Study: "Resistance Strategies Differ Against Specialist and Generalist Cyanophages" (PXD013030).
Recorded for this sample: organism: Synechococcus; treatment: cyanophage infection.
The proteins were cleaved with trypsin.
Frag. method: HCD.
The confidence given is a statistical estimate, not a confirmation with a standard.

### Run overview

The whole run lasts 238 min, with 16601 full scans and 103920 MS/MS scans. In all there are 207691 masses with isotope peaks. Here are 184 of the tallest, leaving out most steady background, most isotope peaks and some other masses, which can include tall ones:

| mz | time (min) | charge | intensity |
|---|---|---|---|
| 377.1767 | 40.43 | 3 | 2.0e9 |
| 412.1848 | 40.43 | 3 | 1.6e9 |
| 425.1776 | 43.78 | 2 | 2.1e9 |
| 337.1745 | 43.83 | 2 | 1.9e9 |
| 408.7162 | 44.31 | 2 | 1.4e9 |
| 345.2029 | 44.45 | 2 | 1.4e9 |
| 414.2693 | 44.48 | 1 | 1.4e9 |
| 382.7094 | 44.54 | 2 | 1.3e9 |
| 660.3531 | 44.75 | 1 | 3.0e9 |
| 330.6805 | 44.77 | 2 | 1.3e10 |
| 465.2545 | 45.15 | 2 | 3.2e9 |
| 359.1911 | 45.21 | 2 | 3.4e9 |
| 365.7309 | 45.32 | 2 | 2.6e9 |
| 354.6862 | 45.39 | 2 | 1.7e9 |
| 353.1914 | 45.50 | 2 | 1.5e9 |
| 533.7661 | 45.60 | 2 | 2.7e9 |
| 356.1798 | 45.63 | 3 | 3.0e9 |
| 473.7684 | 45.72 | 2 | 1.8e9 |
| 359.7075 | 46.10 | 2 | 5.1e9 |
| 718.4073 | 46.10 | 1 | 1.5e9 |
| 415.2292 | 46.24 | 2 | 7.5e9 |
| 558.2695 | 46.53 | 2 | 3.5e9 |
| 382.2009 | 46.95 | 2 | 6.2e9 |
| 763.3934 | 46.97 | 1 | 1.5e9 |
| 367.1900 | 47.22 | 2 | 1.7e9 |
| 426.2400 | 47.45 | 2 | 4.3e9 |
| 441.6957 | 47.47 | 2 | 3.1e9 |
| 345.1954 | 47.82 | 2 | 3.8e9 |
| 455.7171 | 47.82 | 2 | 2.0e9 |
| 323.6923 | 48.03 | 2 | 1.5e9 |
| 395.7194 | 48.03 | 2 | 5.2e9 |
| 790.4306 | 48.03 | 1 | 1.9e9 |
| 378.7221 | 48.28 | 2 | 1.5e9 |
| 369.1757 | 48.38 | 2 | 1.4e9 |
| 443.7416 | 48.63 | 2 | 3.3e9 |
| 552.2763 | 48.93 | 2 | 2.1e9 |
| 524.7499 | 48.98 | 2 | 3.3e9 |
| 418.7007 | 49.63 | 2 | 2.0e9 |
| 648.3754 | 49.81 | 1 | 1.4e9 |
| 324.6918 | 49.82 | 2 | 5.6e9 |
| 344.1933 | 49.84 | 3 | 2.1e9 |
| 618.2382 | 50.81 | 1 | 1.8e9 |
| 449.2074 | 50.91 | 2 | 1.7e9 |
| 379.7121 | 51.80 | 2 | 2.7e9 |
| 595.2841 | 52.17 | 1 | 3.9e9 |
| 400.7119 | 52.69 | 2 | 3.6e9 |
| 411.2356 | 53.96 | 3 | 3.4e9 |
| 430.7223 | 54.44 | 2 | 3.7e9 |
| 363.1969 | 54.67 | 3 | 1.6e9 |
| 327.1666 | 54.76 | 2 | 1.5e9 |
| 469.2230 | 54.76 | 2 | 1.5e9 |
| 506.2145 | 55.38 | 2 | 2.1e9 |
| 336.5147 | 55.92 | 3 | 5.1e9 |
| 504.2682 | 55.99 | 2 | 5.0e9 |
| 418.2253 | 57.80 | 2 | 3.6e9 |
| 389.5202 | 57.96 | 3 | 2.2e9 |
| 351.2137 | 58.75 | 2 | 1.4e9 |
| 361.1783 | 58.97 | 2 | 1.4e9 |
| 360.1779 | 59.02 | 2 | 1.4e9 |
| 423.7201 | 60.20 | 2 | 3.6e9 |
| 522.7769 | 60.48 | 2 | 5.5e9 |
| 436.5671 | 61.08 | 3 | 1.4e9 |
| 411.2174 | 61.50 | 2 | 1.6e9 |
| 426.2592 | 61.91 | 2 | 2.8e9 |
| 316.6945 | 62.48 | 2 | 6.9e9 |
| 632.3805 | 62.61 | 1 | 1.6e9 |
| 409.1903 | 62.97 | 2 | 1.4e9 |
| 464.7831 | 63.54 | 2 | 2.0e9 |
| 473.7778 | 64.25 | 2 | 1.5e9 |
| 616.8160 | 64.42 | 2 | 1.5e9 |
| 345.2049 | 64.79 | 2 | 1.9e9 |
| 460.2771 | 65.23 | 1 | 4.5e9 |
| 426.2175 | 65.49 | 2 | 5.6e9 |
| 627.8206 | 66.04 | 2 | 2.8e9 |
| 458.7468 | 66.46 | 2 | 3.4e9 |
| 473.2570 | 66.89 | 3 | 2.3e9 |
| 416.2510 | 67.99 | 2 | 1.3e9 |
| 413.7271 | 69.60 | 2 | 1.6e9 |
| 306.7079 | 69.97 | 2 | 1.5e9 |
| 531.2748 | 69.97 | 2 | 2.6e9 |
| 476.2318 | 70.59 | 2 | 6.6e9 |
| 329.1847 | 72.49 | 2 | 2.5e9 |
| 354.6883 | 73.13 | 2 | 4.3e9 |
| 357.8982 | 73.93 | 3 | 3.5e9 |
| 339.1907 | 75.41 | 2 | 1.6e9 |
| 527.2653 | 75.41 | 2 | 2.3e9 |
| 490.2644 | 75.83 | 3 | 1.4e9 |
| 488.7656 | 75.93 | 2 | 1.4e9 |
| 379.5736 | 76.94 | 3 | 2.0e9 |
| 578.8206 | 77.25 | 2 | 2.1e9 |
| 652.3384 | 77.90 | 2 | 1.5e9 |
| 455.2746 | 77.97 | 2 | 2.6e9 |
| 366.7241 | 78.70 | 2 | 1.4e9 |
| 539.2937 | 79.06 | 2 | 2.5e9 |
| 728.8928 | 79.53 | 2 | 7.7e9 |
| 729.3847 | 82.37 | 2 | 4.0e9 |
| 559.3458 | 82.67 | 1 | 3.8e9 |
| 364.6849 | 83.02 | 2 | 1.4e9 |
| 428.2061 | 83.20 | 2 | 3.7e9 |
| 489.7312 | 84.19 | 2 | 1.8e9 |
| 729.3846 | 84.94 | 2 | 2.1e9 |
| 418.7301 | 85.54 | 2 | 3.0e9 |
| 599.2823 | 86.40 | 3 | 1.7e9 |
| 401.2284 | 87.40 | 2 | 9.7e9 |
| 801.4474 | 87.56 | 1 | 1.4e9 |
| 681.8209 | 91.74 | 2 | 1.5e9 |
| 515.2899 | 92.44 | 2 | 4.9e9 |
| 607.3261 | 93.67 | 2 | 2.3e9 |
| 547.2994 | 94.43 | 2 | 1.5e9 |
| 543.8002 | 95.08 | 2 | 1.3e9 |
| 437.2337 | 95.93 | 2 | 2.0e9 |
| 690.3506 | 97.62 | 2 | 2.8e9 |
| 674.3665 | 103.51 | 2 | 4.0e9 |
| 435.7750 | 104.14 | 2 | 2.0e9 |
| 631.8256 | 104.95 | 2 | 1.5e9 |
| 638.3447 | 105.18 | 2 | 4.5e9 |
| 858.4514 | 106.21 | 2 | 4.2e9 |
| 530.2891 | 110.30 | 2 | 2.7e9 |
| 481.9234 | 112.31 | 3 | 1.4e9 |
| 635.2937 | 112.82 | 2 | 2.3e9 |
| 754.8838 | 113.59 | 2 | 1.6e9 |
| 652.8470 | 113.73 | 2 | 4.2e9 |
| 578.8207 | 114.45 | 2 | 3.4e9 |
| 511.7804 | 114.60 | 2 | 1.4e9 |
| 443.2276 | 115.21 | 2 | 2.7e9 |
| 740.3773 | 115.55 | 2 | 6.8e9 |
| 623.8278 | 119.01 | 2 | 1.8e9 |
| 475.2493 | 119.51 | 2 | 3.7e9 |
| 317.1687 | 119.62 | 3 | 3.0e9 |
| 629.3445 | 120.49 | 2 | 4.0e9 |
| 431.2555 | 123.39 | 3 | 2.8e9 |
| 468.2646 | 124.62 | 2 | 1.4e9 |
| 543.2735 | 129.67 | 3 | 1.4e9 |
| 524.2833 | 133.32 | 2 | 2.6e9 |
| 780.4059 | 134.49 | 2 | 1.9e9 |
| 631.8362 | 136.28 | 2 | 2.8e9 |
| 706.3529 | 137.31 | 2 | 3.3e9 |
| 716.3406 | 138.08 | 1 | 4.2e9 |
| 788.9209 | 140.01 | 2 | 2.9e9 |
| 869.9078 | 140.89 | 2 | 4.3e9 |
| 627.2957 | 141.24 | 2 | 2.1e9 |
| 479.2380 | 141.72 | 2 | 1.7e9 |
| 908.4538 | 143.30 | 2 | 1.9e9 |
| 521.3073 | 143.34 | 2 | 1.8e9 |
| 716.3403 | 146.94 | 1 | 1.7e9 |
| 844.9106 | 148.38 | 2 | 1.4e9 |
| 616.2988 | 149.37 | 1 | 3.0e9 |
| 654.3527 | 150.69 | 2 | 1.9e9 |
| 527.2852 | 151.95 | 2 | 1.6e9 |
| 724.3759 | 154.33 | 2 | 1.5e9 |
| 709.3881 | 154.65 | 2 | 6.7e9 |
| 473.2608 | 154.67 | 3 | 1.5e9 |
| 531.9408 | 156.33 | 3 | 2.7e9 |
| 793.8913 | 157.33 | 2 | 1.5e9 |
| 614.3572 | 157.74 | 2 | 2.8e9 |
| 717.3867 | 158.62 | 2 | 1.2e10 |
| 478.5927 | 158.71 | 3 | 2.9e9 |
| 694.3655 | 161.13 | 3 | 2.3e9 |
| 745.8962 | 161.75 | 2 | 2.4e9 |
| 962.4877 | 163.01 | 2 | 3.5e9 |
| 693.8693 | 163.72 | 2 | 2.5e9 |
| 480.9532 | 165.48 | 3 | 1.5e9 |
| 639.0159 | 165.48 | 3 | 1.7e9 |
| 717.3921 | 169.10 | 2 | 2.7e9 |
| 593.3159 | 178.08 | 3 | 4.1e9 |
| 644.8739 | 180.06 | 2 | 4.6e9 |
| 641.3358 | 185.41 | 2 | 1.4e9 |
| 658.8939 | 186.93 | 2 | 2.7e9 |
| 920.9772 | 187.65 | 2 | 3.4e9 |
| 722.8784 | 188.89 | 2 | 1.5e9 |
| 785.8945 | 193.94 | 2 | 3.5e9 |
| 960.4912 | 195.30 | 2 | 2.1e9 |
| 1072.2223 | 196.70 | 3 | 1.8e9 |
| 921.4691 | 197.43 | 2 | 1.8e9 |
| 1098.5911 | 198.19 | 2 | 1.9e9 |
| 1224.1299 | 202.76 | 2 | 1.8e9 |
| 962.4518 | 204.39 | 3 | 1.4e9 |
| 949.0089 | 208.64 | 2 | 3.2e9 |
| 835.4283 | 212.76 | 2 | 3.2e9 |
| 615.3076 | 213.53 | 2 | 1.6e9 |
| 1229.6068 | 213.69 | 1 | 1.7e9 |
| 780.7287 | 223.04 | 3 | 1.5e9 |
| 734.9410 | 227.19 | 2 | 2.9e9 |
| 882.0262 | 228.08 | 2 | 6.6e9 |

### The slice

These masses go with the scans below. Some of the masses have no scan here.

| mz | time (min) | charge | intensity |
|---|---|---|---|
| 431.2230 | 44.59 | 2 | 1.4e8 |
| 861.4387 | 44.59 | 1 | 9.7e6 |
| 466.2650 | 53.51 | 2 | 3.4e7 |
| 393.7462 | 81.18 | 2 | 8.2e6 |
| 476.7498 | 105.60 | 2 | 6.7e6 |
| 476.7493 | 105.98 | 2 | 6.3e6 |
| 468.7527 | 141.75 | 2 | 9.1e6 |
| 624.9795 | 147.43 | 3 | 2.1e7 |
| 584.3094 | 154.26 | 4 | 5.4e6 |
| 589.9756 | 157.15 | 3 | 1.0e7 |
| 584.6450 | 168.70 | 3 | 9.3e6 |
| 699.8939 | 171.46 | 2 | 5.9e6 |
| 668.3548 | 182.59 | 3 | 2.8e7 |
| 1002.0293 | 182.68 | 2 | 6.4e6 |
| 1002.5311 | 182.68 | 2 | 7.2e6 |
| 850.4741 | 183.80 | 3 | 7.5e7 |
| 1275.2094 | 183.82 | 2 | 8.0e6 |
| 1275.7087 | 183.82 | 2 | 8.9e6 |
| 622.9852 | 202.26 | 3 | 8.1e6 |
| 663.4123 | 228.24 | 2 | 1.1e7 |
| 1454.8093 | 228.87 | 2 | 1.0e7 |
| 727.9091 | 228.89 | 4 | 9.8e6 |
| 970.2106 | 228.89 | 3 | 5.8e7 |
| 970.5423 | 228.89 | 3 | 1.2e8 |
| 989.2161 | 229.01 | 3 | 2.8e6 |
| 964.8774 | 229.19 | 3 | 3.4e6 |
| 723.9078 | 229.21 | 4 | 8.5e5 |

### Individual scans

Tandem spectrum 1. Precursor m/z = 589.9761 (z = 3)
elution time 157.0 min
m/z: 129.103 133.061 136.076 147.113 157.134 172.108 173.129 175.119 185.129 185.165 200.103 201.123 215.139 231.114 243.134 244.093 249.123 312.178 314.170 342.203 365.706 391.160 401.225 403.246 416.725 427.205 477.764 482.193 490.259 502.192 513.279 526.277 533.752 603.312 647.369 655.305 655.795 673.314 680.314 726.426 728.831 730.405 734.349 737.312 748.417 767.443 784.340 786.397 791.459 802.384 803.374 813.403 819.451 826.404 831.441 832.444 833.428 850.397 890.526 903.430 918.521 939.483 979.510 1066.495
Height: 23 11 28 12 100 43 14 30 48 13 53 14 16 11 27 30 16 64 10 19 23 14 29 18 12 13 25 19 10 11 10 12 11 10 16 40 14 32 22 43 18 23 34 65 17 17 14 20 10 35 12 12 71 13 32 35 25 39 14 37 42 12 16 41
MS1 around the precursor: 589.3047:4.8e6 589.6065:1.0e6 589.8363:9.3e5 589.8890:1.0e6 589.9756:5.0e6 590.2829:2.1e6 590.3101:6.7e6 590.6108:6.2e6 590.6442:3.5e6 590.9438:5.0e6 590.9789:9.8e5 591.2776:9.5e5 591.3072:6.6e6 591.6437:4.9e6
Fragment matches:
m/z 129.10: y1-H2O
m/z 147.11: y1
m/z 365.71: b6-H2O++
m/z 401.23: b7-H2O++
m/z 403.25: b3
m/z 647.37: b5
m/z 673.31: y6-CH4SO
m/z 730.41: b6-H2O
m/z 737.31: y6
m/z 748.42: b6
m/z 786.40: y7-CH4SO
m/z 791.46: a7
m/z 819.45: b7
m/z 850.40: y7
m/z 890.53: a8
m/z 918.52: b8
Match: RVFPFTAVIGQEEM(+15.99)K
Reliability: almost certain

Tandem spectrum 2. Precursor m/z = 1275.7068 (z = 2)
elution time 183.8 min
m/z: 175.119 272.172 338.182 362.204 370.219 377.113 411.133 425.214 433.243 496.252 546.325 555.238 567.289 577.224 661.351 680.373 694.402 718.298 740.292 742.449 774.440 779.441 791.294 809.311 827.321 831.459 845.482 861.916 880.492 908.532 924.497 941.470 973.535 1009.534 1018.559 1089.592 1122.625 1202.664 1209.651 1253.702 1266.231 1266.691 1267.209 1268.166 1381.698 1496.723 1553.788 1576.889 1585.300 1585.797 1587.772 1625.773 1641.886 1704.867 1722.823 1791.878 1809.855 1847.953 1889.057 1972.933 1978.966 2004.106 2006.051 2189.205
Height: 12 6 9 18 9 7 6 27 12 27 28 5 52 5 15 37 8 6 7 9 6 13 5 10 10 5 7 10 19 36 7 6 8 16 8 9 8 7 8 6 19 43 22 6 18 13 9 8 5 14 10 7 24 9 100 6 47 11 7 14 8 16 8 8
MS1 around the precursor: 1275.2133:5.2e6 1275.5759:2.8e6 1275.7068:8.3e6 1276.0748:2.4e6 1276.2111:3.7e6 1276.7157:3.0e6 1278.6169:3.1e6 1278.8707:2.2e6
Fragment matches:
m/z 362.20: y4
m/z 370.22: b3
m/z 433.24: y5
m/z 546.33: y6
m/z 661.35: y7
m/z 680.37: y14++
m/z 694.40: b7
m/z 774.44: y8
m/z 845.48: y9
m/z 908.53: b9
m/z 973.54: y10
m/z 1266.69: parent-NH3++
m/z 1576.89: b16
m/z 1641.89: y17
m/z 1889.06: b19
m/z 2004.11: b20
Match: VRNPGAVTLPQGSSLVQAIDLAGGTK via the M+1 peak
Reliability: highly likely

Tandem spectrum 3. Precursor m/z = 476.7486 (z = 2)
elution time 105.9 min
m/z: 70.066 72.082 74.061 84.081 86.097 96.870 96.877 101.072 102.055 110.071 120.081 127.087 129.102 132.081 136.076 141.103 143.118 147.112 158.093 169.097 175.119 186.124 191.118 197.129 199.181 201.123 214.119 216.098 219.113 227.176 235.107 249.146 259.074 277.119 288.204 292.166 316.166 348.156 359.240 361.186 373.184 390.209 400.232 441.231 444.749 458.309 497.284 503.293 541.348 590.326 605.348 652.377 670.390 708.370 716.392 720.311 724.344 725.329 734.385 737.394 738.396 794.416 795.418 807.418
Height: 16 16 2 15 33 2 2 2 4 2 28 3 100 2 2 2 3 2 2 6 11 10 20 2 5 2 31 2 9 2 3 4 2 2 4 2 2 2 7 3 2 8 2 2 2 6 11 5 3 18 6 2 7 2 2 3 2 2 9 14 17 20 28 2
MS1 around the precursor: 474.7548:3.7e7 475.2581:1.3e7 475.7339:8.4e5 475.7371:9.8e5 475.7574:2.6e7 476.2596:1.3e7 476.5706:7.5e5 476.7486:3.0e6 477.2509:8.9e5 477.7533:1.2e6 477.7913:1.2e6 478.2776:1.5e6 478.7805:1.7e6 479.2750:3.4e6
Fragment matches:
m/z 72.08: imm. V
m/z 86.10: imm. L/I
m/z 102.06: imm. E
m/z 120.08: imm. F
m/z 158.09: y1-NH3
m/z 175.12: y1
m/z 191.12: a2
m/z 219.11: b2
m/z 288.20: y2
m/z 348.16: b3
m/z 359.24: y3
m/z 441.23: y7++
m/z 444.75: parent-CH4SO++
m/z 458.31: y4
m/z 541.35: y5-CH4SO
m/z 605.35: y5
m/z 670.39: y6-CH4SO
m/z 734.39: y6
Match: AFEM(+15.99)VALR
Reliability: almost certain

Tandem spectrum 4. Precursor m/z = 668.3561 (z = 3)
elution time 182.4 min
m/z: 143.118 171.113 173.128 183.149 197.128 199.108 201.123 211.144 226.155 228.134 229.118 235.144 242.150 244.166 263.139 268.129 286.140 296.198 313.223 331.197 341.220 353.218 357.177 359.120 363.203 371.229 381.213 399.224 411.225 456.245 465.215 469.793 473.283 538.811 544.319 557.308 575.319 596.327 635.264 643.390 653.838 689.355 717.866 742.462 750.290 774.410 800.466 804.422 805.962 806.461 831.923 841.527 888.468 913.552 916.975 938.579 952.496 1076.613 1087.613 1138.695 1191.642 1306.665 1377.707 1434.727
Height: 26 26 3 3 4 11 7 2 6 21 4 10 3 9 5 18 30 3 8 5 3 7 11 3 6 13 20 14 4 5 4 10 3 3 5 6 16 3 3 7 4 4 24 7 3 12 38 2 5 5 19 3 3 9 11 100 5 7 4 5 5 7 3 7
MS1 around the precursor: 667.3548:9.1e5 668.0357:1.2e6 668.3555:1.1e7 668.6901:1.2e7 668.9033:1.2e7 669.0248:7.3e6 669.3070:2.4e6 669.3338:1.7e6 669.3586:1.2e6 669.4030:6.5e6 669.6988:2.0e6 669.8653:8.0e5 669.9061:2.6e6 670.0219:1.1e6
Fragment matches:
m/z 143.12: a2
m/z 171.11: b2
m/z 183.15: int(LP-CO)
m/z 201.12: int(LD-CO)
m/z 211.14: int(LP)
m/z 226.16: y2-H2O
m/z 228.13: b3
m/z 229.12: int(LD)
m/z 242.15: int(AGL)
m/z 244.17: y2
m/z 313.22: a4
m/z 331.20: y3
m/z 341.22: b4
m/z 357.18: int(AGLD)
m/z 359.12: int(GADD)
m/z 456.25: b5
m/z 538.81: y9++
m/z 557.31: y5-H2O
m/z 575.32: y5
m/z 596.33: y10++
m/z 653.84: y11++
m/z 689.36: y12++
m/z 717.87: y13++
m/z 774.41: y14++
m/z 800.47: y7
m/z 831.92: y15++
m/z 888.47: y16++
m/z 913.55: y8
m/z 916.98: y17++
m/z 952.50: y18++
m/z 1076.61: y9
m/z 1191.64: y10
m/z 1306.67: y11
m/z 1377.71: y12
m/z 1434.73: y13
Match: VAGLDLGADDYLPKPFSPK
Reliability: almost certain
Probably co-isolated: TPSIPVVVAGALGR, 2+, precursor 668.90. Ions: b2 199.11, b3 286.14, b4 399.22, y5 473.28, y6 544.32, y7 643.39, y8 742.46, y9 841.53, y10 938.58, y12 1138.70

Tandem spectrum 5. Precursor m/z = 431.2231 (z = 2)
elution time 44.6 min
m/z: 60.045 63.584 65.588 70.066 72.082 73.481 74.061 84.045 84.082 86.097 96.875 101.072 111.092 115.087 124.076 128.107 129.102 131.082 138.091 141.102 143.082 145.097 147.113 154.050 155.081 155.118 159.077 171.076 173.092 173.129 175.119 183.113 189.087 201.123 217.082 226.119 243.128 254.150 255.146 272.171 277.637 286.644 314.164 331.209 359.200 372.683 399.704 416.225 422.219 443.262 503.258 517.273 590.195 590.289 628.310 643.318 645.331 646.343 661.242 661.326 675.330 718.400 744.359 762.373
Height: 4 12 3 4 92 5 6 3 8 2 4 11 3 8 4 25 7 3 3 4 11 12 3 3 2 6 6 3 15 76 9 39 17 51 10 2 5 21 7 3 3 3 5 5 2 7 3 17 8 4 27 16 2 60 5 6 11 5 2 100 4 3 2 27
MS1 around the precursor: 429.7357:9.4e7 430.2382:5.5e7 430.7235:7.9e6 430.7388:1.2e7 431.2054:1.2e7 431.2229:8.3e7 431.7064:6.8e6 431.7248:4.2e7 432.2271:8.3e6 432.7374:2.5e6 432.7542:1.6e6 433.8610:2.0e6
Fragment matches:
m/z 60.05: imm. S
m/z 70.07: imm. P
m/z 72.08: imm. V
m/z 74.06: imm. T
m/z 131.08: int(AS-CO)
m/z 145.10: int(TA-CO)
m/z 155.08: int(TA-H2O)
m/z 159.08: int(AS)
m/z 173.09: int(TA)
m/z 173.13: a2
m/z 175.12: y1
m/z 183.11: b2-H2O
m/z 201.12: b2
m/z 243.13: y5-H2O++
m/z 254.15: b3-H2O
m/z 255.15: y2-NH3
m/z 272.17: y2
m/z 286.64: y6-H2O++
m/z 359.20: y3
m/z 372.68: y8-H2O++
m/z 416.23: y4
m/z 422.22: parent-H2O++
m/z 503.26: y5
m/z 643.32: y7-H2O
m/z 661.33: y7
m/z 744.36: y8-H2O
m/z 762.37: y8
Match: VTASSGSPR
Reliability: almost certain

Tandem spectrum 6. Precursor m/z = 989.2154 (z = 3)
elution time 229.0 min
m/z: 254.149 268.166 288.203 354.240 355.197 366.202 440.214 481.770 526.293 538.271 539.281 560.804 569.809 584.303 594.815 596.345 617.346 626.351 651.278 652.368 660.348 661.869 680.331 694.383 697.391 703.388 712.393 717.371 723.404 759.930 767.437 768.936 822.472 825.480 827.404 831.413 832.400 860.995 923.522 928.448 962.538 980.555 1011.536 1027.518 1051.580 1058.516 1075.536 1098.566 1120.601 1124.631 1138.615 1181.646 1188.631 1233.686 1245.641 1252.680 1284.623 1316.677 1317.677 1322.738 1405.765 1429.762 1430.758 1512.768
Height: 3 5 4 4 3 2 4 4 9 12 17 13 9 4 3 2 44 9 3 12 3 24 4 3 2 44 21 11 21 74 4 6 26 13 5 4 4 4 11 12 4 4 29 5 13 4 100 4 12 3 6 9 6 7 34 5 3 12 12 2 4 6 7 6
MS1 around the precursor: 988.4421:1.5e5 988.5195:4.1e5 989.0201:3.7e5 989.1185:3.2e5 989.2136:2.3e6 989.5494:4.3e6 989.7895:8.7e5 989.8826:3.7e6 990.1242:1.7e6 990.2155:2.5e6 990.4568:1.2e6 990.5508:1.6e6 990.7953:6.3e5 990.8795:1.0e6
Fragment matches:
m/z 268.17: b3
m/z 440.21: b4
m/z 538.27: y10++
m/z 539.28: b5
m/z 594.82: y11++
m/z 652.37: b6
m/z 660.35: y6
m/z 717.37: y7
m/z 723.40: b7
m/z 822.47: b8
m/z 831.41: y8
m/z 923.52: b9
m/z 962.54: b10-H2O
m/z 1011.54: y10-CH4SO
m/z 1051.58: b11
m/z 1058.52: y10-NH3
m/z 1075.54: y10
m/z 1120.60: b12-H2O
m/z 1138.62: b12
m/z 1181.65: y12-CH4SO
m/z 1188.63: y11
m/z 1233.69: b13-H2O
m/z 1245.64: y12
m/z 1252.68: y13-CH4SO
m/z 1316.68: y13
m/z 1317.68: y13 iso1
m/z 1322.74: b14
m/z 1405.77: b15-H2O
m/z 1429.76: y14
m/z 1430.76: y14 iso1
Match: VPAD(+57.02)VLAVTGASIATLLAGIPFNGPM(+15.99)AAVR
Reliability: less likely
Other possibilities: (+57.02)-VPADVLAVTGASIATLLAGIPFNGPM(+15.99)AAVR, less likely
The doubt is over which residue is modified.

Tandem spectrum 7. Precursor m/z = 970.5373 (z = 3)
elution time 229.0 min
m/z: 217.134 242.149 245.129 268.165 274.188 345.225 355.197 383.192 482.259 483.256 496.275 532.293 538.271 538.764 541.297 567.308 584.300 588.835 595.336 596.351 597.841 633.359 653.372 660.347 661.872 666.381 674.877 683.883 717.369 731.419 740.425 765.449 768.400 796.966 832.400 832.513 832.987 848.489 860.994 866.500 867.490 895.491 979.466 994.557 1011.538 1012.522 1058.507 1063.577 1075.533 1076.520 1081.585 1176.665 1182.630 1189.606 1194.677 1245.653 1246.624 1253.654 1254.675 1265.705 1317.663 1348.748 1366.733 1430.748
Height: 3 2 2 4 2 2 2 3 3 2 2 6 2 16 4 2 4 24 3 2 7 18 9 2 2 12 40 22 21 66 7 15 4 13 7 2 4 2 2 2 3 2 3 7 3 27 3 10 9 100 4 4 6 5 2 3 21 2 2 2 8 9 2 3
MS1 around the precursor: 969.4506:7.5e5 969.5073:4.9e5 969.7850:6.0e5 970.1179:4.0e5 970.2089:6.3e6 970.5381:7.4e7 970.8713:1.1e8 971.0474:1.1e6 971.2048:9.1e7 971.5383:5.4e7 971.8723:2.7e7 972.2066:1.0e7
Fragment matches:
m/z 217.13: int(PF-CO)
m/z 242.15: int(LAG)
m/z 245.13: int(PF)
m/z 268.17: b3
m/z 274.19: y2
m/z 345.23: y3
m/z 355.20: a4
m/z 383.19: b4
m/z 482.26: b5
m/z 496.28: int(PADVL)
m/z 538.76: y10++
m/z 596.35: y6-CH4SO
m/z 653.37: y7-CH4SO
m/z 660.35: y6
m/z 666.38: b7
m/z 717.37: y7
m/z 765.45: b8
m/z 768.40: y8-CH4SO
m/z 832.40: y8
m/z 848.49: b9-H2O
m/z 866.50: b9
m/z 979.47: y9
m/z 994.56: b11
m/z 1012.52: y10-CH4SO
m/z 1063.58: b12-H2O
m/z 1076.52: y10
m/z 1081.59: b12
m/z 1176.67: b13-H2O
m/z 1182.63: y12-CH4SO
m/z 1189.61: y11
m/z 1194.68: b13
m/z 1246.62: y12
m/z 1265.71: b14
m/z 1317.66: y13
m/z 1348.75: b15-H2O
m/z 1430.75: y14
Match: VPADVLAVTGASIATLLAGIPFN(+0.98)GPM(+15.99)AAVR
Reliability: highly likely
Other possibilities: PVADVLAVTGASIATLLAGIPFN(+0.98)GPM(+15.99)AAVR, less likely
The peaks leave doubt about the order of one residue pair.

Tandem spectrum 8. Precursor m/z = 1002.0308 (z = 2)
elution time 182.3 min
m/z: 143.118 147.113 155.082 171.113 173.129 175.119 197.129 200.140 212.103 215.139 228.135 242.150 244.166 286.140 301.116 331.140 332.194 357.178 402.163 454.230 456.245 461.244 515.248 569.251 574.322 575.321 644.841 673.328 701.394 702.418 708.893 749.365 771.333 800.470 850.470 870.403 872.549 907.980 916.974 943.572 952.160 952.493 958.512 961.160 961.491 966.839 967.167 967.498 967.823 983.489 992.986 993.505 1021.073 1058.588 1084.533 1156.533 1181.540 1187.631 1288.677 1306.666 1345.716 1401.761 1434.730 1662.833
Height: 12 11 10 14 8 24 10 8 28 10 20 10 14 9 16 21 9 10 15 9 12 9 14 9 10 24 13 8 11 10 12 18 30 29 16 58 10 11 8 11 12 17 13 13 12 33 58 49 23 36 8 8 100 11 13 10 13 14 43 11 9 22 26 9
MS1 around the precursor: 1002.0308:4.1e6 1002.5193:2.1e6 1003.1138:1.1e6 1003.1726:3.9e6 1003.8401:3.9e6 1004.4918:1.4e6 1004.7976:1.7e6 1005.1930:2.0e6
Same neutral mass as scan 4, at another charge and at about the same time. Recurring here: that scan's b5, y2, y5, y7, y11, y13, y17++ and y18++.
Fragment matches:
m/z 143.12: a2
m/z 147.11: y1
m/z 171.11: b2
m/z 200.14: a3
m/z 228.14: b3
m/z 242.15: int(AGL)
m/z 244.17: y2
m/z 286.14: int(GLD)
m/z 357.18: int(AGLD)
m/z 456.25: b5
m/z 461.24: y4-NH3
m/z 575.32: y5
m/z 644.84: y11-H2O++
m/z 800.47: y7
m/z 907.98: y17-H2O++
m/z 916.97: y17++
m/z 952.49: y18++
m/z 993.51: parent-NH3++
m/z 1288.68: y11-H2O
m/z 1306.67: y11
m/z 1434.73: y13
m/z 1662.83: y15
Match: VAGLDLGADDYLPKPFSPK
Reliability: almost certain

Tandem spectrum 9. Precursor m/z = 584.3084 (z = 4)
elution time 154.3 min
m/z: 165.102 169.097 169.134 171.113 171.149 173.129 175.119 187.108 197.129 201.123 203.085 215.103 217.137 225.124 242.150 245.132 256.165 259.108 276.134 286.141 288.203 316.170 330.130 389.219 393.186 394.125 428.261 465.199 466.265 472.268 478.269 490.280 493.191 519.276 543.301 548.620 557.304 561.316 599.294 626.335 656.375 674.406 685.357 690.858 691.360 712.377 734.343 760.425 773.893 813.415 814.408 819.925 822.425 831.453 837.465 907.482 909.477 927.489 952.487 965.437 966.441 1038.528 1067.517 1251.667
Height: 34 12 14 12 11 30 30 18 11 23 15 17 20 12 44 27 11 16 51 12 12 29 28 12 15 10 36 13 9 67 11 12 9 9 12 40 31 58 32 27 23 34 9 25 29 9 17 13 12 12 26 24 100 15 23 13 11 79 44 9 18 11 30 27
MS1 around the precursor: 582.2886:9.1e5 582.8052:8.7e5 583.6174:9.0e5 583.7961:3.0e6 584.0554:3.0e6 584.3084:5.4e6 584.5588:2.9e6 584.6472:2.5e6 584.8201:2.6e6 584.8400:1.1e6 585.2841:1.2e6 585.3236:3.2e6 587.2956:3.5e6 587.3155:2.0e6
Fragment matches:
m/z 175.12: y1
m/z 259.11: b2-NH3
m/z 276.13: b2
m/z 288.20: y2
m/z 316.17: int(LMA)
m/z 389.22: b3
m/z 393.19: int(PTGH)
m/z 548.62: y16+++
m/z 626.34: y12++
m/z 773.89: y15++
m/z 813.42: y16-H2O++
m/z 822.43: y16++
m/z 831.45: y8
m/z 907.48: y18++
m/z 1251.67: y12
Match: FQLMAVPTGHPSVHAGQMVGLR via the M+1 peak
Reliability: highly likely

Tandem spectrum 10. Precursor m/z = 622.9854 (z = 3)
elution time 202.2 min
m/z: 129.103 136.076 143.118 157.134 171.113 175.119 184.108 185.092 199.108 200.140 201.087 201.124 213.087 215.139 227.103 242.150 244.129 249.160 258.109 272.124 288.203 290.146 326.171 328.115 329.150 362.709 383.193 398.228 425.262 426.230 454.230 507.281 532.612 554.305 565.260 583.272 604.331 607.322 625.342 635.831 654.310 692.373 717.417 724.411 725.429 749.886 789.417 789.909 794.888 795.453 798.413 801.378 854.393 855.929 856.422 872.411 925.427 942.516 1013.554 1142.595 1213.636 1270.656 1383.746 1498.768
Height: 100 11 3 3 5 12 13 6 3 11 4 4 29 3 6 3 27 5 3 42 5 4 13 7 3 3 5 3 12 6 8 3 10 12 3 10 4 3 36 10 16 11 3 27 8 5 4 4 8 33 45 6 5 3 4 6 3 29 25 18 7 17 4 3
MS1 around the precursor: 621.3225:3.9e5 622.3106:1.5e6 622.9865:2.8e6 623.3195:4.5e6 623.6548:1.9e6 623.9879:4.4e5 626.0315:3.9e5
Fragment matches:
m/z 129.10: a1
m/z 143.12: int(LG-CO)
m/z 171.11: int(LG)
m/z 175.12: y1
m/z 185.09: int(DP-CO)
m/z 201.09: int(AE)
m/z 213.09: int(DP)
m/z 242.15: int(LGA)
m/z 244.13: a2
m/z 258.11: int(GAE)
m/z 272.12: b2
m/z 288.20: y2
m/z 326.17: int(PDL)
m/z 328.12: int(DPD)
m/z 362.71: y6++
m/z 383.19: int(PDLG)
m/z 398.23: y7++
m/z 425.26: y3
m/z 454.23: int(PDLGA)
m/z 507.28: y9++
m/z 532.61: y15+++
m/z 554.31: y4
m/z 583.27: int(PDLGAE)
m/z 607.32: y11++
m/z 625.34: y5
m/z 635.83: y12++
m/z 654.31: b6
m/z 692.37: y13++
m/z 724.41: y6
m/z 749.89: y14++
m/z 795.45: y7
m/z 798.41: y15++
m/z 854.39: b8
m/z 855.93: y16++
m/z 925.43: b9
m/z 942.52: y8
m/z 1013.55: y9
m/z 1142.60: y10
m/z 1213.64: y11
m/z 1270.66: y12
m/z 1383.75: y13
m/z 1498.77: y14
Match: (+57.02)-VDPDLGAEAFAVAEHLR
Reliability: more likely than not

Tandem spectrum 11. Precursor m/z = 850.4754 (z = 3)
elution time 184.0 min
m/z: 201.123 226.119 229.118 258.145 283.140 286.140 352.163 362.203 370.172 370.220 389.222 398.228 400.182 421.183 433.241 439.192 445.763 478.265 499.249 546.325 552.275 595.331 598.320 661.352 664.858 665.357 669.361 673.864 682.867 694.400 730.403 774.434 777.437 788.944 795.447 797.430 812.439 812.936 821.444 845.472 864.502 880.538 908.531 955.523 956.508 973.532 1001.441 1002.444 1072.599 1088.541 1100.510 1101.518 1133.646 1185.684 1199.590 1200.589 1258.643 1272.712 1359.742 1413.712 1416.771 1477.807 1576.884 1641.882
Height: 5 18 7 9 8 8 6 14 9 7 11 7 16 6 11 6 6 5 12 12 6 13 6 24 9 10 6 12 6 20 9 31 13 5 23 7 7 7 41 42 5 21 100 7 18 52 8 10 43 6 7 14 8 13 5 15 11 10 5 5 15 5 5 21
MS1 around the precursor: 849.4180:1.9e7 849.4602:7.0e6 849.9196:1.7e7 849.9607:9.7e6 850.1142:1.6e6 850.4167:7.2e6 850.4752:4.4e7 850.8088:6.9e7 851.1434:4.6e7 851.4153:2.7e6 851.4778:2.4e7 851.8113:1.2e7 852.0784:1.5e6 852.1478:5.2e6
Fragment matches:
m/z 201.12: int(VT)
m/z 226.12: int(PQ)
m/z 229.12: int(ID)
m/z 283.14: int(PQG)
m/z 362.20: y4
m/z 370.17: int(PQGS)
m/z 370.22: b3
m/z 389.22: b8-H2O++
m/z 398.23: b8++
m/z 433.24: y5
m/z 445.76: b9-H2O++
m/z 478.27: y10-H2O++
m/z 546.33: y6
m/z 595.33: b6
m/z 661.35: y7
m/z 673.86: b14-H2O++
m/z 682.87: b14++
m/z 694.40: b7
m/z 730.40: b15-H2O++
m/z 774.43: y8
m/z 777.44: b8-H2O
m/z 788.94: b16++
m/z 795.45: b8
m/z 812.44: y17-H2O++
m/z 812.94: y17-NH3++
m/z 821.44: y17++
m/z 845.47: y9
m/z 880.54: a9
m/z 908.53: b9
m/z 955.52: y10-H2O
m/z 956.51: y10-NH3
m/z 973.53: y10
m/z 1072.60: y11
m/z 1133.65: b11
m/z 1185.68: y12
m/z 1272.71: y13
m/z 1359.74: y14
m/z 1416.77: y15
m/z 1477.81: b15
m/z 1576.88: b16
m/z 1641.88: y17
Match: VRNPGAVTLPQGSSLVQAIDLAGGTK
Reliability: almost certain

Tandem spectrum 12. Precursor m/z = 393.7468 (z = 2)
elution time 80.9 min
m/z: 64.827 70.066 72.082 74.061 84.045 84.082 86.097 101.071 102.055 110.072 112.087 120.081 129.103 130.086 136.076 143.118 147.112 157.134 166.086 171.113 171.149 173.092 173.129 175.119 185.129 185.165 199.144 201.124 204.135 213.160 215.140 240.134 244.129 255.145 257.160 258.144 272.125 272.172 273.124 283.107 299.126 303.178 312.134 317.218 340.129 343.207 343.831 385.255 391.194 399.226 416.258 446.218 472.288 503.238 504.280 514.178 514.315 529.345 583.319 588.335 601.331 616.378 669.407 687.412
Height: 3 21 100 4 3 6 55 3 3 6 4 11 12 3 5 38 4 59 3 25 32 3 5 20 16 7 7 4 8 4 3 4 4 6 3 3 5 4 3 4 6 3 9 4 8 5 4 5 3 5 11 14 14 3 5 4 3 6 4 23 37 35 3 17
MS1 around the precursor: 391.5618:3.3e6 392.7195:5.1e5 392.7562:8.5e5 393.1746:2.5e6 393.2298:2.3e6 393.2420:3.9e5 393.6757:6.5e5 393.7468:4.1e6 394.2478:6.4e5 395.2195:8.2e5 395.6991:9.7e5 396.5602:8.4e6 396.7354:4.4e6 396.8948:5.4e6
Fragment matches:
m/z 72.08: imm. V
m/z 84.05: imm. Q-NH3
m/z 86.10: imm. L/I
m/z 101.07: imm. Q
m/z 112.09: imm. R-NH3
m/z 143.12: a2
m/z 171.11: b2
m/z 173.13: int(SL-CO)
m/z 175.12: y1
m/z 201.12: int(SL)
m/z 240.13: b3-H2O
m/z 258.14: b3
m/z 303.18: y2
m/z 416.26: y3
m/z 529.35: y4
m/z 616.38: y5
m/z 669.41: y6-H2O
m/z 687.41: y6
Match: VASLLQR
Reliability: almost certain

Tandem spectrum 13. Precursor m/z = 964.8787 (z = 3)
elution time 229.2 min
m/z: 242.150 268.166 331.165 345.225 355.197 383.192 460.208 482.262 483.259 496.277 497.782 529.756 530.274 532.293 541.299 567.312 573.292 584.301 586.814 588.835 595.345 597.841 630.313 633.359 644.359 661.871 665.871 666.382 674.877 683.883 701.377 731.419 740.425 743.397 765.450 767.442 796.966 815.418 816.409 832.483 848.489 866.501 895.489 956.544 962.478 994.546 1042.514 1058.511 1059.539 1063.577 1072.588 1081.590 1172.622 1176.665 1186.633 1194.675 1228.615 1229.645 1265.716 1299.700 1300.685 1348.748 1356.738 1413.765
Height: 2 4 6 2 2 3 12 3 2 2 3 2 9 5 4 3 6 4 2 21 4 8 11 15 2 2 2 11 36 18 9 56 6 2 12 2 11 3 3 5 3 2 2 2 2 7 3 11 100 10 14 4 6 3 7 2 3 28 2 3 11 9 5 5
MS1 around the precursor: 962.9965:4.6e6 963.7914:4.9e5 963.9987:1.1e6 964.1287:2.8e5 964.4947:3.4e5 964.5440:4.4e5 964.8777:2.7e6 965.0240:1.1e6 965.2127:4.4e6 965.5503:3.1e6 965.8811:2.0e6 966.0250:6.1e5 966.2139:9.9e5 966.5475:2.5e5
Relative to scan 7, the neutral mass is about 16.98 Da lighter. The peaks in common include scan 7's b5, b7, b8, b9, b12, b13, b14 and y3. Moved by the same mass, divided by the ion's charge: scan 7's y8 to 815.42, y9 to 962.48, y10 to 1059.54, y10++ to 530.27, y11 to 1172.62.
Fragment matches:
m/z 242.15: int(LAG)
m/z 268.17: b3
m/z 345.23: y3
m/z 355.20: a4
m/z 383.19: b4
m/z 482.26: b5
m/z 496.28: int(PADVL)
m/z 530.27: y10++
m/z 567.31: int(PADVLA)
m/z 586.81: y11++
m/z 595.35: b6
m/z 644.36: y6
m/z 666.38: b7
m/z 701.38: y7
m/z 765.45: b8
m/z 815.42: y8
m/z 848.49: b9-H2O
m/z 866.50: b9
m/z 962.48: y9
m/z 1042.51: y10-NH3
m/z 1059.54: y10
m/z 1063.58: b12-H2O
m/z 1081.59: b12
m/z 1172.62: y11
m/z 1176.67: b13-H2O
m/z 1194.68: b13
m/z 1229.65: y12
m/z 1265.72: b14
m/z 1300.69: y13
m/z 1348.75: y28++
m/z 1413.77: y14
Match: VPADVLAVTGASIATLLAGIPFNGPMAAVR
Reliability: highly likely

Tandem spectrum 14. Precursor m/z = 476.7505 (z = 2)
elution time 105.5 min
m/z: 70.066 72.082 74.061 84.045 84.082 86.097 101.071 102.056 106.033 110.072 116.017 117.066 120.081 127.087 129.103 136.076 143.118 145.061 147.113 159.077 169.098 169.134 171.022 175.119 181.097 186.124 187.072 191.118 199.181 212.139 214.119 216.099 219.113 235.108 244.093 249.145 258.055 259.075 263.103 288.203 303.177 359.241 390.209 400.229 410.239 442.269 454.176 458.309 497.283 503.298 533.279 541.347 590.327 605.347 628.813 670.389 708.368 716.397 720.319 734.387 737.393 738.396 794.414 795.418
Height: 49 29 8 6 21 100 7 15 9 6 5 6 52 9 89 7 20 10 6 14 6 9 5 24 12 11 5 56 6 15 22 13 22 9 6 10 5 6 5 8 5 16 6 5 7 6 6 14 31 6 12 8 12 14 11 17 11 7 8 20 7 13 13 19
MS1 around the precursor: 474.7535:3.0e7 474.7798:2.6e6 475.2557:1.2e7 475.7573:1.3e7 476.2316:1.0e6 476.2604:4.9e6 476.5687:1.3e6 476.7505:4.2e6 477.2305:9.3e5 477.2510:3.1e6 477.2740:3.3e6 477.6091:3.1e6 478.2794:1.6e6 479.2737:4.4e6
The same precursor as scan 3 and at about the same time. Recurring here: scan 3's b2, y1, y2, y3, y4, y5 and y6.
Fragment matches:
m/z 72.08: imm. V
m/z 84.05: imm. E-H2O
m/z 86.10: imm. L/I
m/z 102.06: imm. E
m/z 120.08: imm. F
m/z 175.12: y1
m/z 191.12: a2
m/z 219.11: b2
m/z 288.20: y2
m/z 303.18: y5++
m/z 359.24: y3
m/z 458.31: y4
m/z 541.35: y5-CH4SO
m/z 605.35: y5
m/z 670.39: y6-CH4SO
m/z 734.39: y6
Match: AFEM(+15.99)VALR
Reliability: almost certain

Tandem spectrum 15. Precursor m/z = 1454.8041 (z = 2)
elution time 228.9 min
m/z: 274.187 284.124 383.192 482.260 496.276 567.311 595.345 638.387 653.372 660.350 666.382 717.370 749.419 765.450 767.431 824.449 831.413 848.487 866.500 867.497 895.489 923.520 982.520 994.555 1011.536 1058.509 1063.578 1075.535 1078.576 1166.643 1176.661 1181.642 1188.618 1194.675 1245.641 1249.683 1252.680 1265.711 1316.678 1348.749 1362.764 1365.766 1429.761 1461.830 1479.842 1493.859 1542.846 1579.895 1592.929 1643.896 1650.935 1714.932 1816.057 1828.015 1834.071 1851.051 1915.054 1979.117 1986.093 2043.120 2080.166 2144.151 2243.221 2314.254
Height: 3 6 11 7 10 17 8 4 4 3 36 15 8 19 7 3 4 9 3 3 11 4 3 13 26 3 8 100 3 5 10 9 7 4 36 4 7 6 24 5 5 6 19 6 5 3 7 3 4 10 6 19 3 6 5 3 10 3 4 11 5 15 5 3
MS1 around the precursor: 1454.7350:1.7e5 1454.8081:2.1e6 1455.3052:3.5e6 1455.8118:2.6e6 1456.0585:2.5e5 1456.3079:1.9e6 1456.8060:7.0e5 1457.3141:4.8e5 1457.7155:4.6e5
Compared with scan 7, this peptide measures about 1.00 Da lighter. The peaks in common include scan 7's b8, b9, b11, b13, b14, y2, y6 and y7. Shifted by that mass: scan 7's y8 to 831.41, y10 to 1075.54, y11 to 1188.62, y12 to 1245.64, y13 to 1316.68.
Fragment matches:
m/z 274.19: y2
m/z 284.12: int(PAD)
m/z 383.19: b4
m/z 482.26: b5
m/z 496.28: int(PADVL)
m/z 567.31: int(PADVLA)
m/z 595.35: b6
m/z 638.39: a7
m/z 653.37: y7-CH4SO
m/z 660.35: y6
m/z 666.38: b7
m/z 717.37: y7
m/z 765.45: b8
m/z 831.41: y8
m/z 848.49: b9-H2O
m/z 866.50: b9
m/z 867.50: b9 iso1
m/z 923.52: b10
m/z 994.56: b11
m/z 1011.54: y10-CH4SO
m/z 1058.51: y10-NH3
m/z 1063.58: b12-H2O
m/z 1075.54: y10
m/z 1176.66: b13-H2O
m/z 1181.64: y12-CH4SO
m/z 1188.62: y11
m/z 1194.68: b13
m/z 1245.64: y12
m/z 1252.68: y13-CH4SO
m/z 1265.71: b14
m/z 1316.68: y13
m/z 1348.75: b15-H2O
m/z 1365.77: y14-CH4SO
m/z 1429.76: y14
m/z 1461.83: b16-H2O
m/z 1479.84: b16
m/z 1542.85: y15
m/z 1579.90: y16-CH4SO
m/z 1592.93: b17
m/z 1643.90: y16
m/z 1650.94: y17-CH4SO
m/z 1714.93: y17
m/z 1816.06: b20-H2O
m/z 1828.02: y18
m/z 1834.07: b20
m/z 1851.05: y19-CH4SO
m/z 1915.05: y19
m/z 1979.12: y21-CH4SO
m/z 1986.09: y20
m/z 2043.12: y21
m/z 2080.17: y22-CH4SO
m/z 2144.15: y22
m/z 2243.22: y23
m/z 2314.25: y24
Match: VPADVLAVTGASIATLLAGIPFNGPM(+15.99)AAVR
Reliability: almost certain

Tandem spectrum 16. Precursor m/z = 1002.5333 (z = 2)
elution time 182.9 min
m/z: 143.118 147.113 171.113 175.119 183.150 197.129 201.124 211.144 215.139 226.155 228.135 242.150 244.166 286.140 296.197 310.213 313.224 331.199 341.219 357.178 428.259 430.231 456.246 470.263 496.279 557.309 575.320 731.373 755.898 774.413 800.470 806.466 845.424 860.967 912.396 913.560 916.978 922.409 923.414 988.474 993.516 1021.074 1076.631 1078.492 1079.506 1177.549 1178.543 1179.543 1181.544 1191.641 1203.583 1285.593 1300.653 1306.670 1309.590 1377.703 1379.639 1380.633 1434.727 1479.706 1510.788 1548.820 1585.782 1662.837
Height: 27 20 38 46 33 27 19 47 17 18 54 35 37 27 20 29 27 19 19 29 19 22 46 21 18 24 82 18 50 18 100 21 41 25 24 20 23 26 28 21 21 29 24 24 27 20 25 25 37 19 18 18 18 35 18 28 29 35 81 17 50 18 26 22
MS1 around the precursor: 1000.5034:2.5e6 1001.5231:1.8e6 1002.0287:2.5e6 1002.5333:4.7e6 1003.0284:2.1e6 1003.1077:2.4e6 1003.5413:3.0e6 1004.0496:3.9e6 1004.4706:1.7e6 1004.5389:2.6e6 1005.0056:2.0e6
Fragment matches:
m/z 143.12: a2
m/z 147.11: y1
m/z 171.11: b2
m/z 183.15: int(LP-CO)
m/z 211.14: int(LP)
m/z 226.16: y2-H2O
m/z 228.14: b3
m/z 242.15: int(AGL)
m/z 244.17: y2
m/z 286.14: int(GLD)
m/z 313.22: a4
m/z 331.20: y3
m/z 341.22: b4
m/z 357.18: int(AGLD)
m/z 456.25: b5
m/z 557.31: y5-H2O
m/z 575.32: y5
m/z 774.41: y14++
m/z 800.47: y7
m/z 913.56: y8
m/z 916.98: y17++
m/z 993.52: parent-NH3++
m/z 1191.64: y10
m/z 1203.58: b12
m/z 1300.65: b13
m/z 1306.67: y11
m/z 1377.70: y12
m/z 1434.73: y13
m/z 1662.84: y15
Match: VAGLDLGADDYLPKPFSPK via the M+1 peak
Reliability: almost certain

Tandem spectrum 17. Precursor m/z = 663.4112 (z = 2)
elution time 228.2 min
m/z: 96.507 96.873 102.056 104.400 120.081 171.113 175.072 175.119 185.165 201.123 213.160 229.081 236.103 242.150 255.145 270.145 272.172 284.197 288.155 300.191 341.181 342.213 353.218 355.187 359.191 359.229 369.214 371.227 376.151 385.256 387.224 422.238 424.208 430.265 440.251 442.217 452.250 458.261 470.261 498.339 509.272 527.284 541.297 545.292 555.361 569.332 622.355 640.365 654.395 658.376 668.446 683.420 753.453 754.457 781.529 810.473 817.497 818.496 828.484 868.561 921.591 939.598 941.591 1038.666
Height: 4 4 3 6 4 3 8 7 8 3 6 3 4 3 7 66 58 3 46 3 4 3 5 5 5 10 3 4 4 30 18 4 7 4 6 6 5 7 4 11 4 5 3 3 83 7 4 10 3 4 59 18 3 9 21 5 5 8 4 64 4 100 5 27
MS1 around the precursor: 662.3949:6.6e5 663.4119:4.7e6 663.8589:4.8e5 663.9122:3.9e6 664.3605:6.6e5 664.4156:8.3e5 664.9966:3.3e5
Fragment matches:
m/z 171.11: int(VA)
m/z 175.07: b2
m/z 175.12: y1
m/z 185.17: int(LV-CO)
m/z 201.12: int(SL)
m/z 213.16: int(LV)
m/z 255.15: y2-NH3
m/z 270.15: b3-H2O
m/z 272.17: y2
m/z 284.20: int(LVA)
m/z 288.16: b3
m/z 300.19: int(SLV)
m/z 359.23: a4
m/z 369.21: b4-H2O
m/z 371.23: int(SLVA)
m/z 385.26: y3
m/z 387.22: b4
m/z 430.27: a5
m/z 440.25: b5-H2O
m/z 458.26: b5
m/z 498.34: y4
m/z 527.28: b6-H2O
m/z 545.29: b6
m/z 555.36: y5
m/z 640.37: b7-H2O
m/z 658.38: b7
m/z 668.45: y6
m/z 753.45: b8-H2O
m/z 781.53: y7
m/z 810.47: b9-H2O
m/z 828.48: b9
m/z 868.56: y8
m/z 921.59: y9-H2O
m/z 939.60: y9
m/z 1038.67: y10
Match: SSLVASLLGLIPR
Reliability: almost certain

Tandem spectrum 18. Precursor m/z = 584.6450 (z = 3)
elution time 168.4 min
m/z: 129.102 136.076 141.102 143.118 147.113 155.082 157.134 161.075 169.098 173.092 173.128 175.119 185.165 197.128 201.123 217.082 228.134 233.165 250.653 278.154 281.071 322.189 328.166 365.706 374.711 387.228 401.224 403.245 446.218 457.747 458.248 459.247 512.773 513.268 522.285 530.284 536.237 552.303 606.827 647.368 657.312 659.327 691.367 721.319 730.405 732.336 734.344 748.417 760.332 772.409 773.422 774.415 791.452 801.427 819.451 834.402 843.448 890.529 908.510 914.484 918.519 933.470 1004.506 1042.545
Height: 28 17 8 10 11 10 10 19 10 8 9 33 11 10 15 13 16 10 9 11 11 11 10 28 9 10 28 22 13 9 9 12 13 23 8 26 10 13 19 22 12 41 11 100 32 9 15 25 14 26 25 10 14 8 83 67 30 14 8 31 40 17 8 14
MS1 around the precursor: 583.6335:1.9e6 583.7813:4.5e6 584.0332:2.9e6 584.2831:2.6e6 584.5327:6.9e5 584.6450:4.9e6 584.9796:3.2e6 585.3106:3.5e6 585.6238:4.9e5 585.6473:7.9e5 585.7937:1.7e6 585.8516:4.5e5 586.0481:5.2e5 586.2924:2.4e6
Relative to scan 1, this peptide measures about 15.99 Da lighter. Recurring here: scan 1's b3, b5, b6, b7, b8 and y1. Shifted by that mass: scan 1's y6 to 721.32, y7 to 834.40.
Fragment matches:
m/z 129.10: y1-H2O
m/z 147.11: y1
m/z 155.08: int(TA-H2O)
m/z 173.09: int(TA)
m/z 250.65: b4++
m/z 278.15: y2
m/z 365.71: b6-H2O++
m/z 374.71: b6++
m/z 401.22: b7-H2O++
m/z 403.25: b3
m/z 536.24: y4
m/z 647.37: b5
m/z 721.32: y6
m/z 730.41: b6-H2O
m/z 748.42: b6
m/z 791.45: a7
m/z 819.45: b7
m/z 834.40: y7
m/z 890.53: a8
m/z 918.52: b8
m/z 933.47: y8
m/z 1004.51: y9
Match: RVFPFTAVIGQEEMK
Reliability: almost certain

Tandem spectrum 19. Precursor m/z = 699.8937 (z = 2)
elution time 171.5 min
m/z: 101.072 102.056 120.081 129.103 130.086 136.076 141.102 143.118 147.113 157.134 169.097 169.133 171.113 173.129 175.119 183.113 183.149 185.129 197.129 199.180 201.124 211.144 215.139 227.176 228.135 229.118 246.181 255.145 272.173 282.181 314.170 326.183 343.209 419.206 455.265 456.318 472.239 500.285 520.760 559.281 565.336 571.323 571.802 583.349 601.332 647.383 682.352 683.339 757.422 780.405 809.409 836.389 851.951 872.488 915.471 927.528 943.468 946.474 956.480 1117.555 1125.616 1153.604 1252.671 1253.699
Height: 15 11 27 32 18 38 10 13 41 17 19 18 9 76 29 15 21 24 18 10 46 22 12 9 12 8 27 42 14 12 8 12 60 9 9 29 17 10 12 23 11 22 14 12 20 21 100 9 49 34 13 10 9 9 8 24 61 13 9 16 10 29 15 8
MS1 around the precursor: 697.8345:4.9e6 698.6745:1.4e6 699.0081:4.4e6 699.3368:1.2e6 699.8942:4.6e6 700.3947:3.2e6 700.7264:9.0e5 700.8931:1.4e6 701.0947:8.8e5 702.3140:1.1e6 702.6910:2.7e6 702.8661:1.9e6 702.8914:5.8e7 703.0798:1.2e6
Fragment matches:
m/z 120.08: imm. F
m/z 129.10: y1-H2O
m/z 130.09: y1-NH3
m/z 136.08: imm. Y
m/z 147.11: y1
m/z 246.18: y2
m/z 419.21: b3
m/z 456.32: y4
m/z 472.24: b7++
m/z 520.76: b8++
m/z 780.41: b6
m/z 915.47: a7
m/z 943.47: b7
m/z 1125.62: a9
m/z 1153.60: b9
m/z 1252.67: b10
Match: RFDTFIYPLVK
Reliability: almost certain

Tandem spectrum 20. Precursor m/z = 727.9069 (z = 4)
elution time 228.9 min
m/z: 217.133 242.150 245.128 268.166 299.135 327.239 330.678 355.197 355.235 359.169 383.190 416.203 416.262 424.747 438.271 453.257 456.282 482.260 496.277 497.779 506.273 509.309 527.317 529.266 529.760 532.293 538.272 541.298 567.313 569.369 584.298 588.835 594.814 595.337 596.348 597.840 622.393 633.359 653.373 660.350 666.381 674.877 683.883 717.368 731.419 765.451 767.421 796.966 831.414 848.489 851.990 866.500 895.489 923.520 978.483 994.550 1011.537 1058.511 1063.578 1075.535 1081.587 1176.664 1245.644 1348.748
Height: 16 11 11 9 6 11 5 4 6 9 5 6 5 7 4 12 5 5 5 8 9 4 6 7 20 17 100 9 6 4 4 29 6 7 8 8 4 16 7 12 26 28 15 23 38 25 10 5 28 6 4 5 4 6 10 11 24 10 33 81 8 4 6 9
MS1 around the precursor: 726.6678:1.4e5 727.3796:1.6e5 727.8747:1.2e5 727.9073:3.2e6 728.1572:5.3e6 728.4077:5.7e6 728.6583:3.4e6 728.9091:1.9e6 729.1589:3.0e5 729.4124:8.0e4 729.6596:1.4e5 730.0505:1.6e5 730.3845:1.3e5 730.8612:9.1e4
Same neutral mass as scan 15, in a different charge state and at about the same time. The peaks in common include that scan's b9, b10, b11, y6, y7, y8, y10 and y12.
Fragment matches:
m/z 217.13: int(PF-CO)
m/z 242.15: int(LAG)
m/z 245.13: int(PF)
m/z 268.17: b3
m/z 330.68: y6++
m/z 355.20: a4
m/z 355.24: int(LLAG)
m/z 359.17: int(PFN)
m/z 383.19: b4
m/z 416.26: y4
m/z 482.26: b5
m/z 496.28: int(PADVL)
m/z 506.27: y10-CH4SO++
m/z 529.76: y10-NH3++
m/z 538.27: y10++
m/z 567.31: int(PADVLA)
m/z 594.81: y11++
m/z 596.35: y6-CH4SO
m/z 653.37: y7-CH4SO
m/z 660.35: y6
m/z 666.38: b7
m/z 717.37: y7
m/z 765.45: b8
m/z 767.42: y8-CH4SO
m/z 831.41: y8
m/z 848.49: b9-H2O
m/z 866.50: b9
m/z 923.52: b10
m/z 978.48: y9
m/z 994.55: b11
m/z 1011.54: y10-CH4SO
m/z 1058.51: y10-NH3
m/z 1063.58: b12-H2O
m/z 1075.54: y10
m/z 1081.59: b12
m/z 1176.66: b13-H2O
m/z 1245.64: y12
m/z 1348.75: b15-H2O
Match: VPADVLAVTGASIATLLAGIPFNGPM(+15.99)AAVR
Reliability: highly likely
Other possibilities: PVADVLAVTGASIATLLAGIPFNGPM(+15.99)AAVR, less likely
The peaks leave doubt about the order of one residue pair.

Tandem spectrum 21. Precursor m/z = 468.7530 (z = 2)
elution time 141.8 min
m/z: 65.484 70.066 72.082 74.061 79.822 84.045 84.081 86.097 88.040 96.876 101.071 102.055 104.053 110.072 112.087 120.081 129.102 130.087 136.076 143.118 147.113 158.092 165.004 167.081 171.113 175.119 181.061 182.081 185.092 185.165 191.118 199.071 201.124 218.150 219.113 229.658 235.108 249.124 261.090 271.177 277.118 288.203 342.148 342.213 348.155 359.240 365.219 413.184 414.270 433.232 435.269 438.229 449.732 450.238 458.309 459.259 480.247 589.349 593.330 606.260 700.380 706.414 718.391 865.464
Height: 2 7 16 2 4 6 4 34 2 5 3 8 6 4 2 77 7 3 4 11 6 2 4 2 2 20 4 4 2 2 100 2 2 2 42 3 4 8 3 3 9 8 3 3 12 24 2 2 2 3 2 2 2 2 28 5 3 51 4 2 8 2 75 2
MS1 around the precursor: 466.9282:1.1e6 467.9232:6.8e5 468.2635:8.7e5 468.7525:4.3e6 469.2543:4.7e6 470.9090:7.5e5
Compared with scan 3, the neutral mass is about 15.99 Da lighter. The peaks in common include scan 3's b2, b3, y1, y2, y3 and y4. Moved by the same mass, divided by the ion's charge: scan 3's y5 to 589.35, y6 to 718.39, y7++ to 433.23.
Fragment matches:
m/z 72.08: imm. V
m/z 84.05: imm. E-H2O
m/z 86.10: imm. L/I
m/z 102.06: imm. E
m/z 104.05: imm. M
m/z 112.09: imm. R-NH3
m/z 120.08: imm. F
m/z 143.12: int(VA-CO)
m/z 158.09: y1-NH3
m/z 171.11: int(VA)
m/z 175.12: y1
m/z 191.12: a2
m/z 219.11: b2
m/z 229.66: y4++
m/z 249.12: int(FE-CO)
m/z 261.09: int(EM)
m/z 271.18: y2-NH3
m/z 277.12: int(FE)
m/z 288.20: y2
m/z 342.21: y3-NH3
m/z 348.16: b3
m/z 359.24: y3
m/z 433.23: y7++
m/z 458.31: y4
m/z 589.35: y5
m/z 700.38: y6-H2O
m/z 718.39: y6
m/z 865.46: y7
Match: AFEMVALR
Reliability: almost certain

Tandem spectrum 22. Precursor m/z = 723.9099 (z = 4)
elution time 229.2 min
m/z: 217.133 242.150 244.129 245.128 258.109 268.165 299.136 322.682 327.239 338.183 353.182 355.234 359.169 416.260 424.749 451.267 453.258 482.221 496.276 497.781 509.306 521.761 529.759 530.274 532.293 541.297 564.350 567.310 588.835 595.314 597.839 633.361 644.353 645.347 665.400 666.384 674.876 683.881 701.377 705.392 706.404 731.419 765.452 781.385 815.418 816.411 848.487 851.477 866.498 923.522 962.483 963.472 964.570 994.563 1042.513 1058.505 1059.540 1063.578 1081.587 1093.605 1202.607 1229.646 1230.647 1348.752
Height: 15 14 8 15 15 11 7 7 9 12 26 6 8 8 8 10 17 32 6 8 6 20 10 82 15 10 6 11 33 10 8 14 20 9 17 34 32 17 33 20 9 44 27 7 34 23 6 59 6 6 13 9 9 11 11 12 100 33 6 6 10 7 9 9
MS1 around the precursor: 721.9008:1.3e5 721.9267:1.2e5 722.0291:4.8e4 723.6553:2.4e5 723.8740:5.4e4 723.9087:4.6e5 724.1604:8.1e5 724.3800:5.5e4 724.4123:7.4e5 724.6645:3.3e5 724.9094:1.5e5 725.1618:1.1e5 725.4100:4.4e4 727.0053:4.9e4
The same neutral mass as scan 13, at another charge and at about the same time. Shared peaks include that scan's y6, y7, y8, y9, y10, y10++, y12 and y28++.
Fragment matches:
m/z 217.13: int(PF-CO)
m/z 242.15: int(LAG)
m/z 245.13: int(PF)
m/z 268.17: b3
m/z 322.68: y6++
m/z 355.23: int(LLAG)
m/z 359.17: int(PFN)
m/z 416.26: y4
m/z 496.28: int(PADVL)
m/z 521.76: y10-NH3++
m/z 530.27: y10++
m/z 567.31: int(PADVLA)
m/z 644.35: y6
m/z 666.38: b7
m/z 674.88: y28++++
m/z 701.38: y7
m/z 765.45: b8
m/z 815.42: y8
m/z 848.49: b9-H2O
m/z 866.50: b9
m/z 923.52: b10
m/z 962.48: y9
m/z 994.56: b11
m/z 1042.51: y10-NH3
m/z 1059.54: y10
m/z 1063.58: b12-H2O
m/z 1081.59: b12
m/z 1229.65: y12
m/z 1230.65: y12 iso1
m/z 1348.75: y28++
Match: VPADVLAVTGASIATLLAGIPFNGPMAAVR
Reliability: highly likely

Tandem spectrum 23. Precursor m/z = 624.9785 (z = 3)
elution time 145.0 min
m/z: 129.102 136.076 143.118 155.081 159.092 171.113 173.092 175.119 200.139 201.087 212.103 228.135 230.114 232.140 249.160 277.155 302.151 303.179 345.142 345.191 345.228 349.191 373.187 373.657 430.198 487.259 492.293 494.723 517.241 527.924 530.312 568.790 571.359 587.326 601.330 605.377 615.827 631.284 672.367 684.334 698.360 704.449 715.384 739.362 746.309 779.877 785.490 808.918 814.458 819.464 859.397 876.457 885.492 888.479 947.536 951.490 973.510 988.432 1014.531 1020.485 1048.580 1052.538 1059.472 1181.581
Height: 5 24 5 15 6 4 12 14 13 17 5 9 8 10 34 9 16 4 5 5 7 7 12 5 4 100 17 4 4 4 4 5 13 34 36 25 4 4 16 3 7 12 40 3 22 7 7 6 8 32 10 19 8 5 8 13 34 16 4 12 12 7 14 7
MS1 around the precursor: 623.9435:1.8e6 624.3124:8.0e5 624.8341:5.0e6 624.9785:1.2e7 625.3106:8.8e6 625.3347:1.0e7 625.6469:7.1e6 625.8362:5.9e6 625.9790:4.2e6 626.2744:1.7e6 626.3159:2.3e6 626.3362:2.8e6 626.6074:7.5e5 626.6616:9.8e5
Fragment matches:
m/z 129.10: y1-H2O
m/z 136.08: imm. Y
m/z 159.09: imm. W
m/z 249.16: a2
m/z 277.16: b2
m/z 684.33: y11++
m/z 951.49: y8
m/z 1052.54: y9
m/z 1181.58: y10
Match: IYGTAWETPEQLAEHK
Reliability: highly likely

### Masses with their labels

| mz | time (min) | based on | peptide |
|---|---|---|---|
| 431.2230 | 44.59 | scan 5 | VTASSGSPR |
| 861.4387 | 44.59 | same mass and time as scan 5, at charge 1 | VTASSGSPR |
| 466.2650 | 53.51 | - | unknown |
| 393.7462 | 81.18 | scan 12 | VASLLQR |
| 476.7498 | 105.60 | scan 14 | AFEM(+15.99)VALR |
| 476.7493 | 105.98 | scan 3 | AFEM(+15.99)VALR |
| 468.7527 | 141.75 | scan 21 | AFEMVALR |
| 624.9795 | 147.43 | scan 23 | IYGTAWETPEQLAEHK |
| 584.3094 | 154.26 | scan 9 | FQLMAVPTGHPSVHAGQMVGLR via the M+1 peak |
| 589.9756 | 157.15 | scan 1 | RVFPFTAVIGQEEM(+15.99)K |
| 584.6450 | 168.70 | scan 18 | RVFPFTAVIGQEEMK |
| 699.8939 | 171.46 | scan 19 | RFDTFIYPLVK |
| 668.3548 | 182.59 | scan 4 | VAGLDLGADDYLPKPFSPK |
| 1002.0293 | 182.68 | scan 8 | VAGLDLGADDYLPKPFSPK |
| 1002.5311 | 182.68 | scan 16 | VAGLDLGADDYLPKPFSPK via the M+1 peak |
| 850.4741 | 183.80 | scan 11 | VRNPGAVTLPQGSSLVQAIDLAGGTK |
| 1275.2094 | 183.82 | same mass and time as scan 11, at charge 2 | VRNPGAVTLPQGSSLVQAIDLAGGTK |
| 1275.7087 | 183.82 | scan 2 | VRNPGAVTLPQGSSLVQAIDLAGGTK via the M+1 peak |
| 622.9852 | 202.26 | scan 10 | (+57.02)-VDPDLGAEAFAVAEHLR (uncertain) |
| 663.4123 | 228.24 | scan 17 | SSLVASLLGLIPR |
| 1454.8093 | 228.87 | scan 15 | VPADVLAVTGASIATLLAGIPFNGPM(+15.99)AAVR |
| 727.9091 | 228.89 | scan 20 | VPADVLAVTGASIATLLAGIPFNGPM(+15.99)AAVR |
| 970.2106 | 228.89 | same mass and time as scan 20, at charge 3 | VPADVLAVTGASIATLLAGIPFNGPM(+15.99)AAVR |
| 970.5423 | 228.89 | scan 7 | VPADVLAVTGASIATLLAGIPFN(+0.98)GPM(+15.99)AAVR |
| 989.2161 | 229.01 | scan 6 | VPAD(+57.02)VLAVTGASIATLLAGIPFNGPM(+15.99)AAVR (only a guess) |
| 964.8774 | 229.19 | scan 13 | VPADVLAVTGASIATLLAGIPFNGPMAAVR |
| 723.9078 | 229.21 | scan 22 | VPADVLAVTGASIATLLAGIPFNGPMAAVR |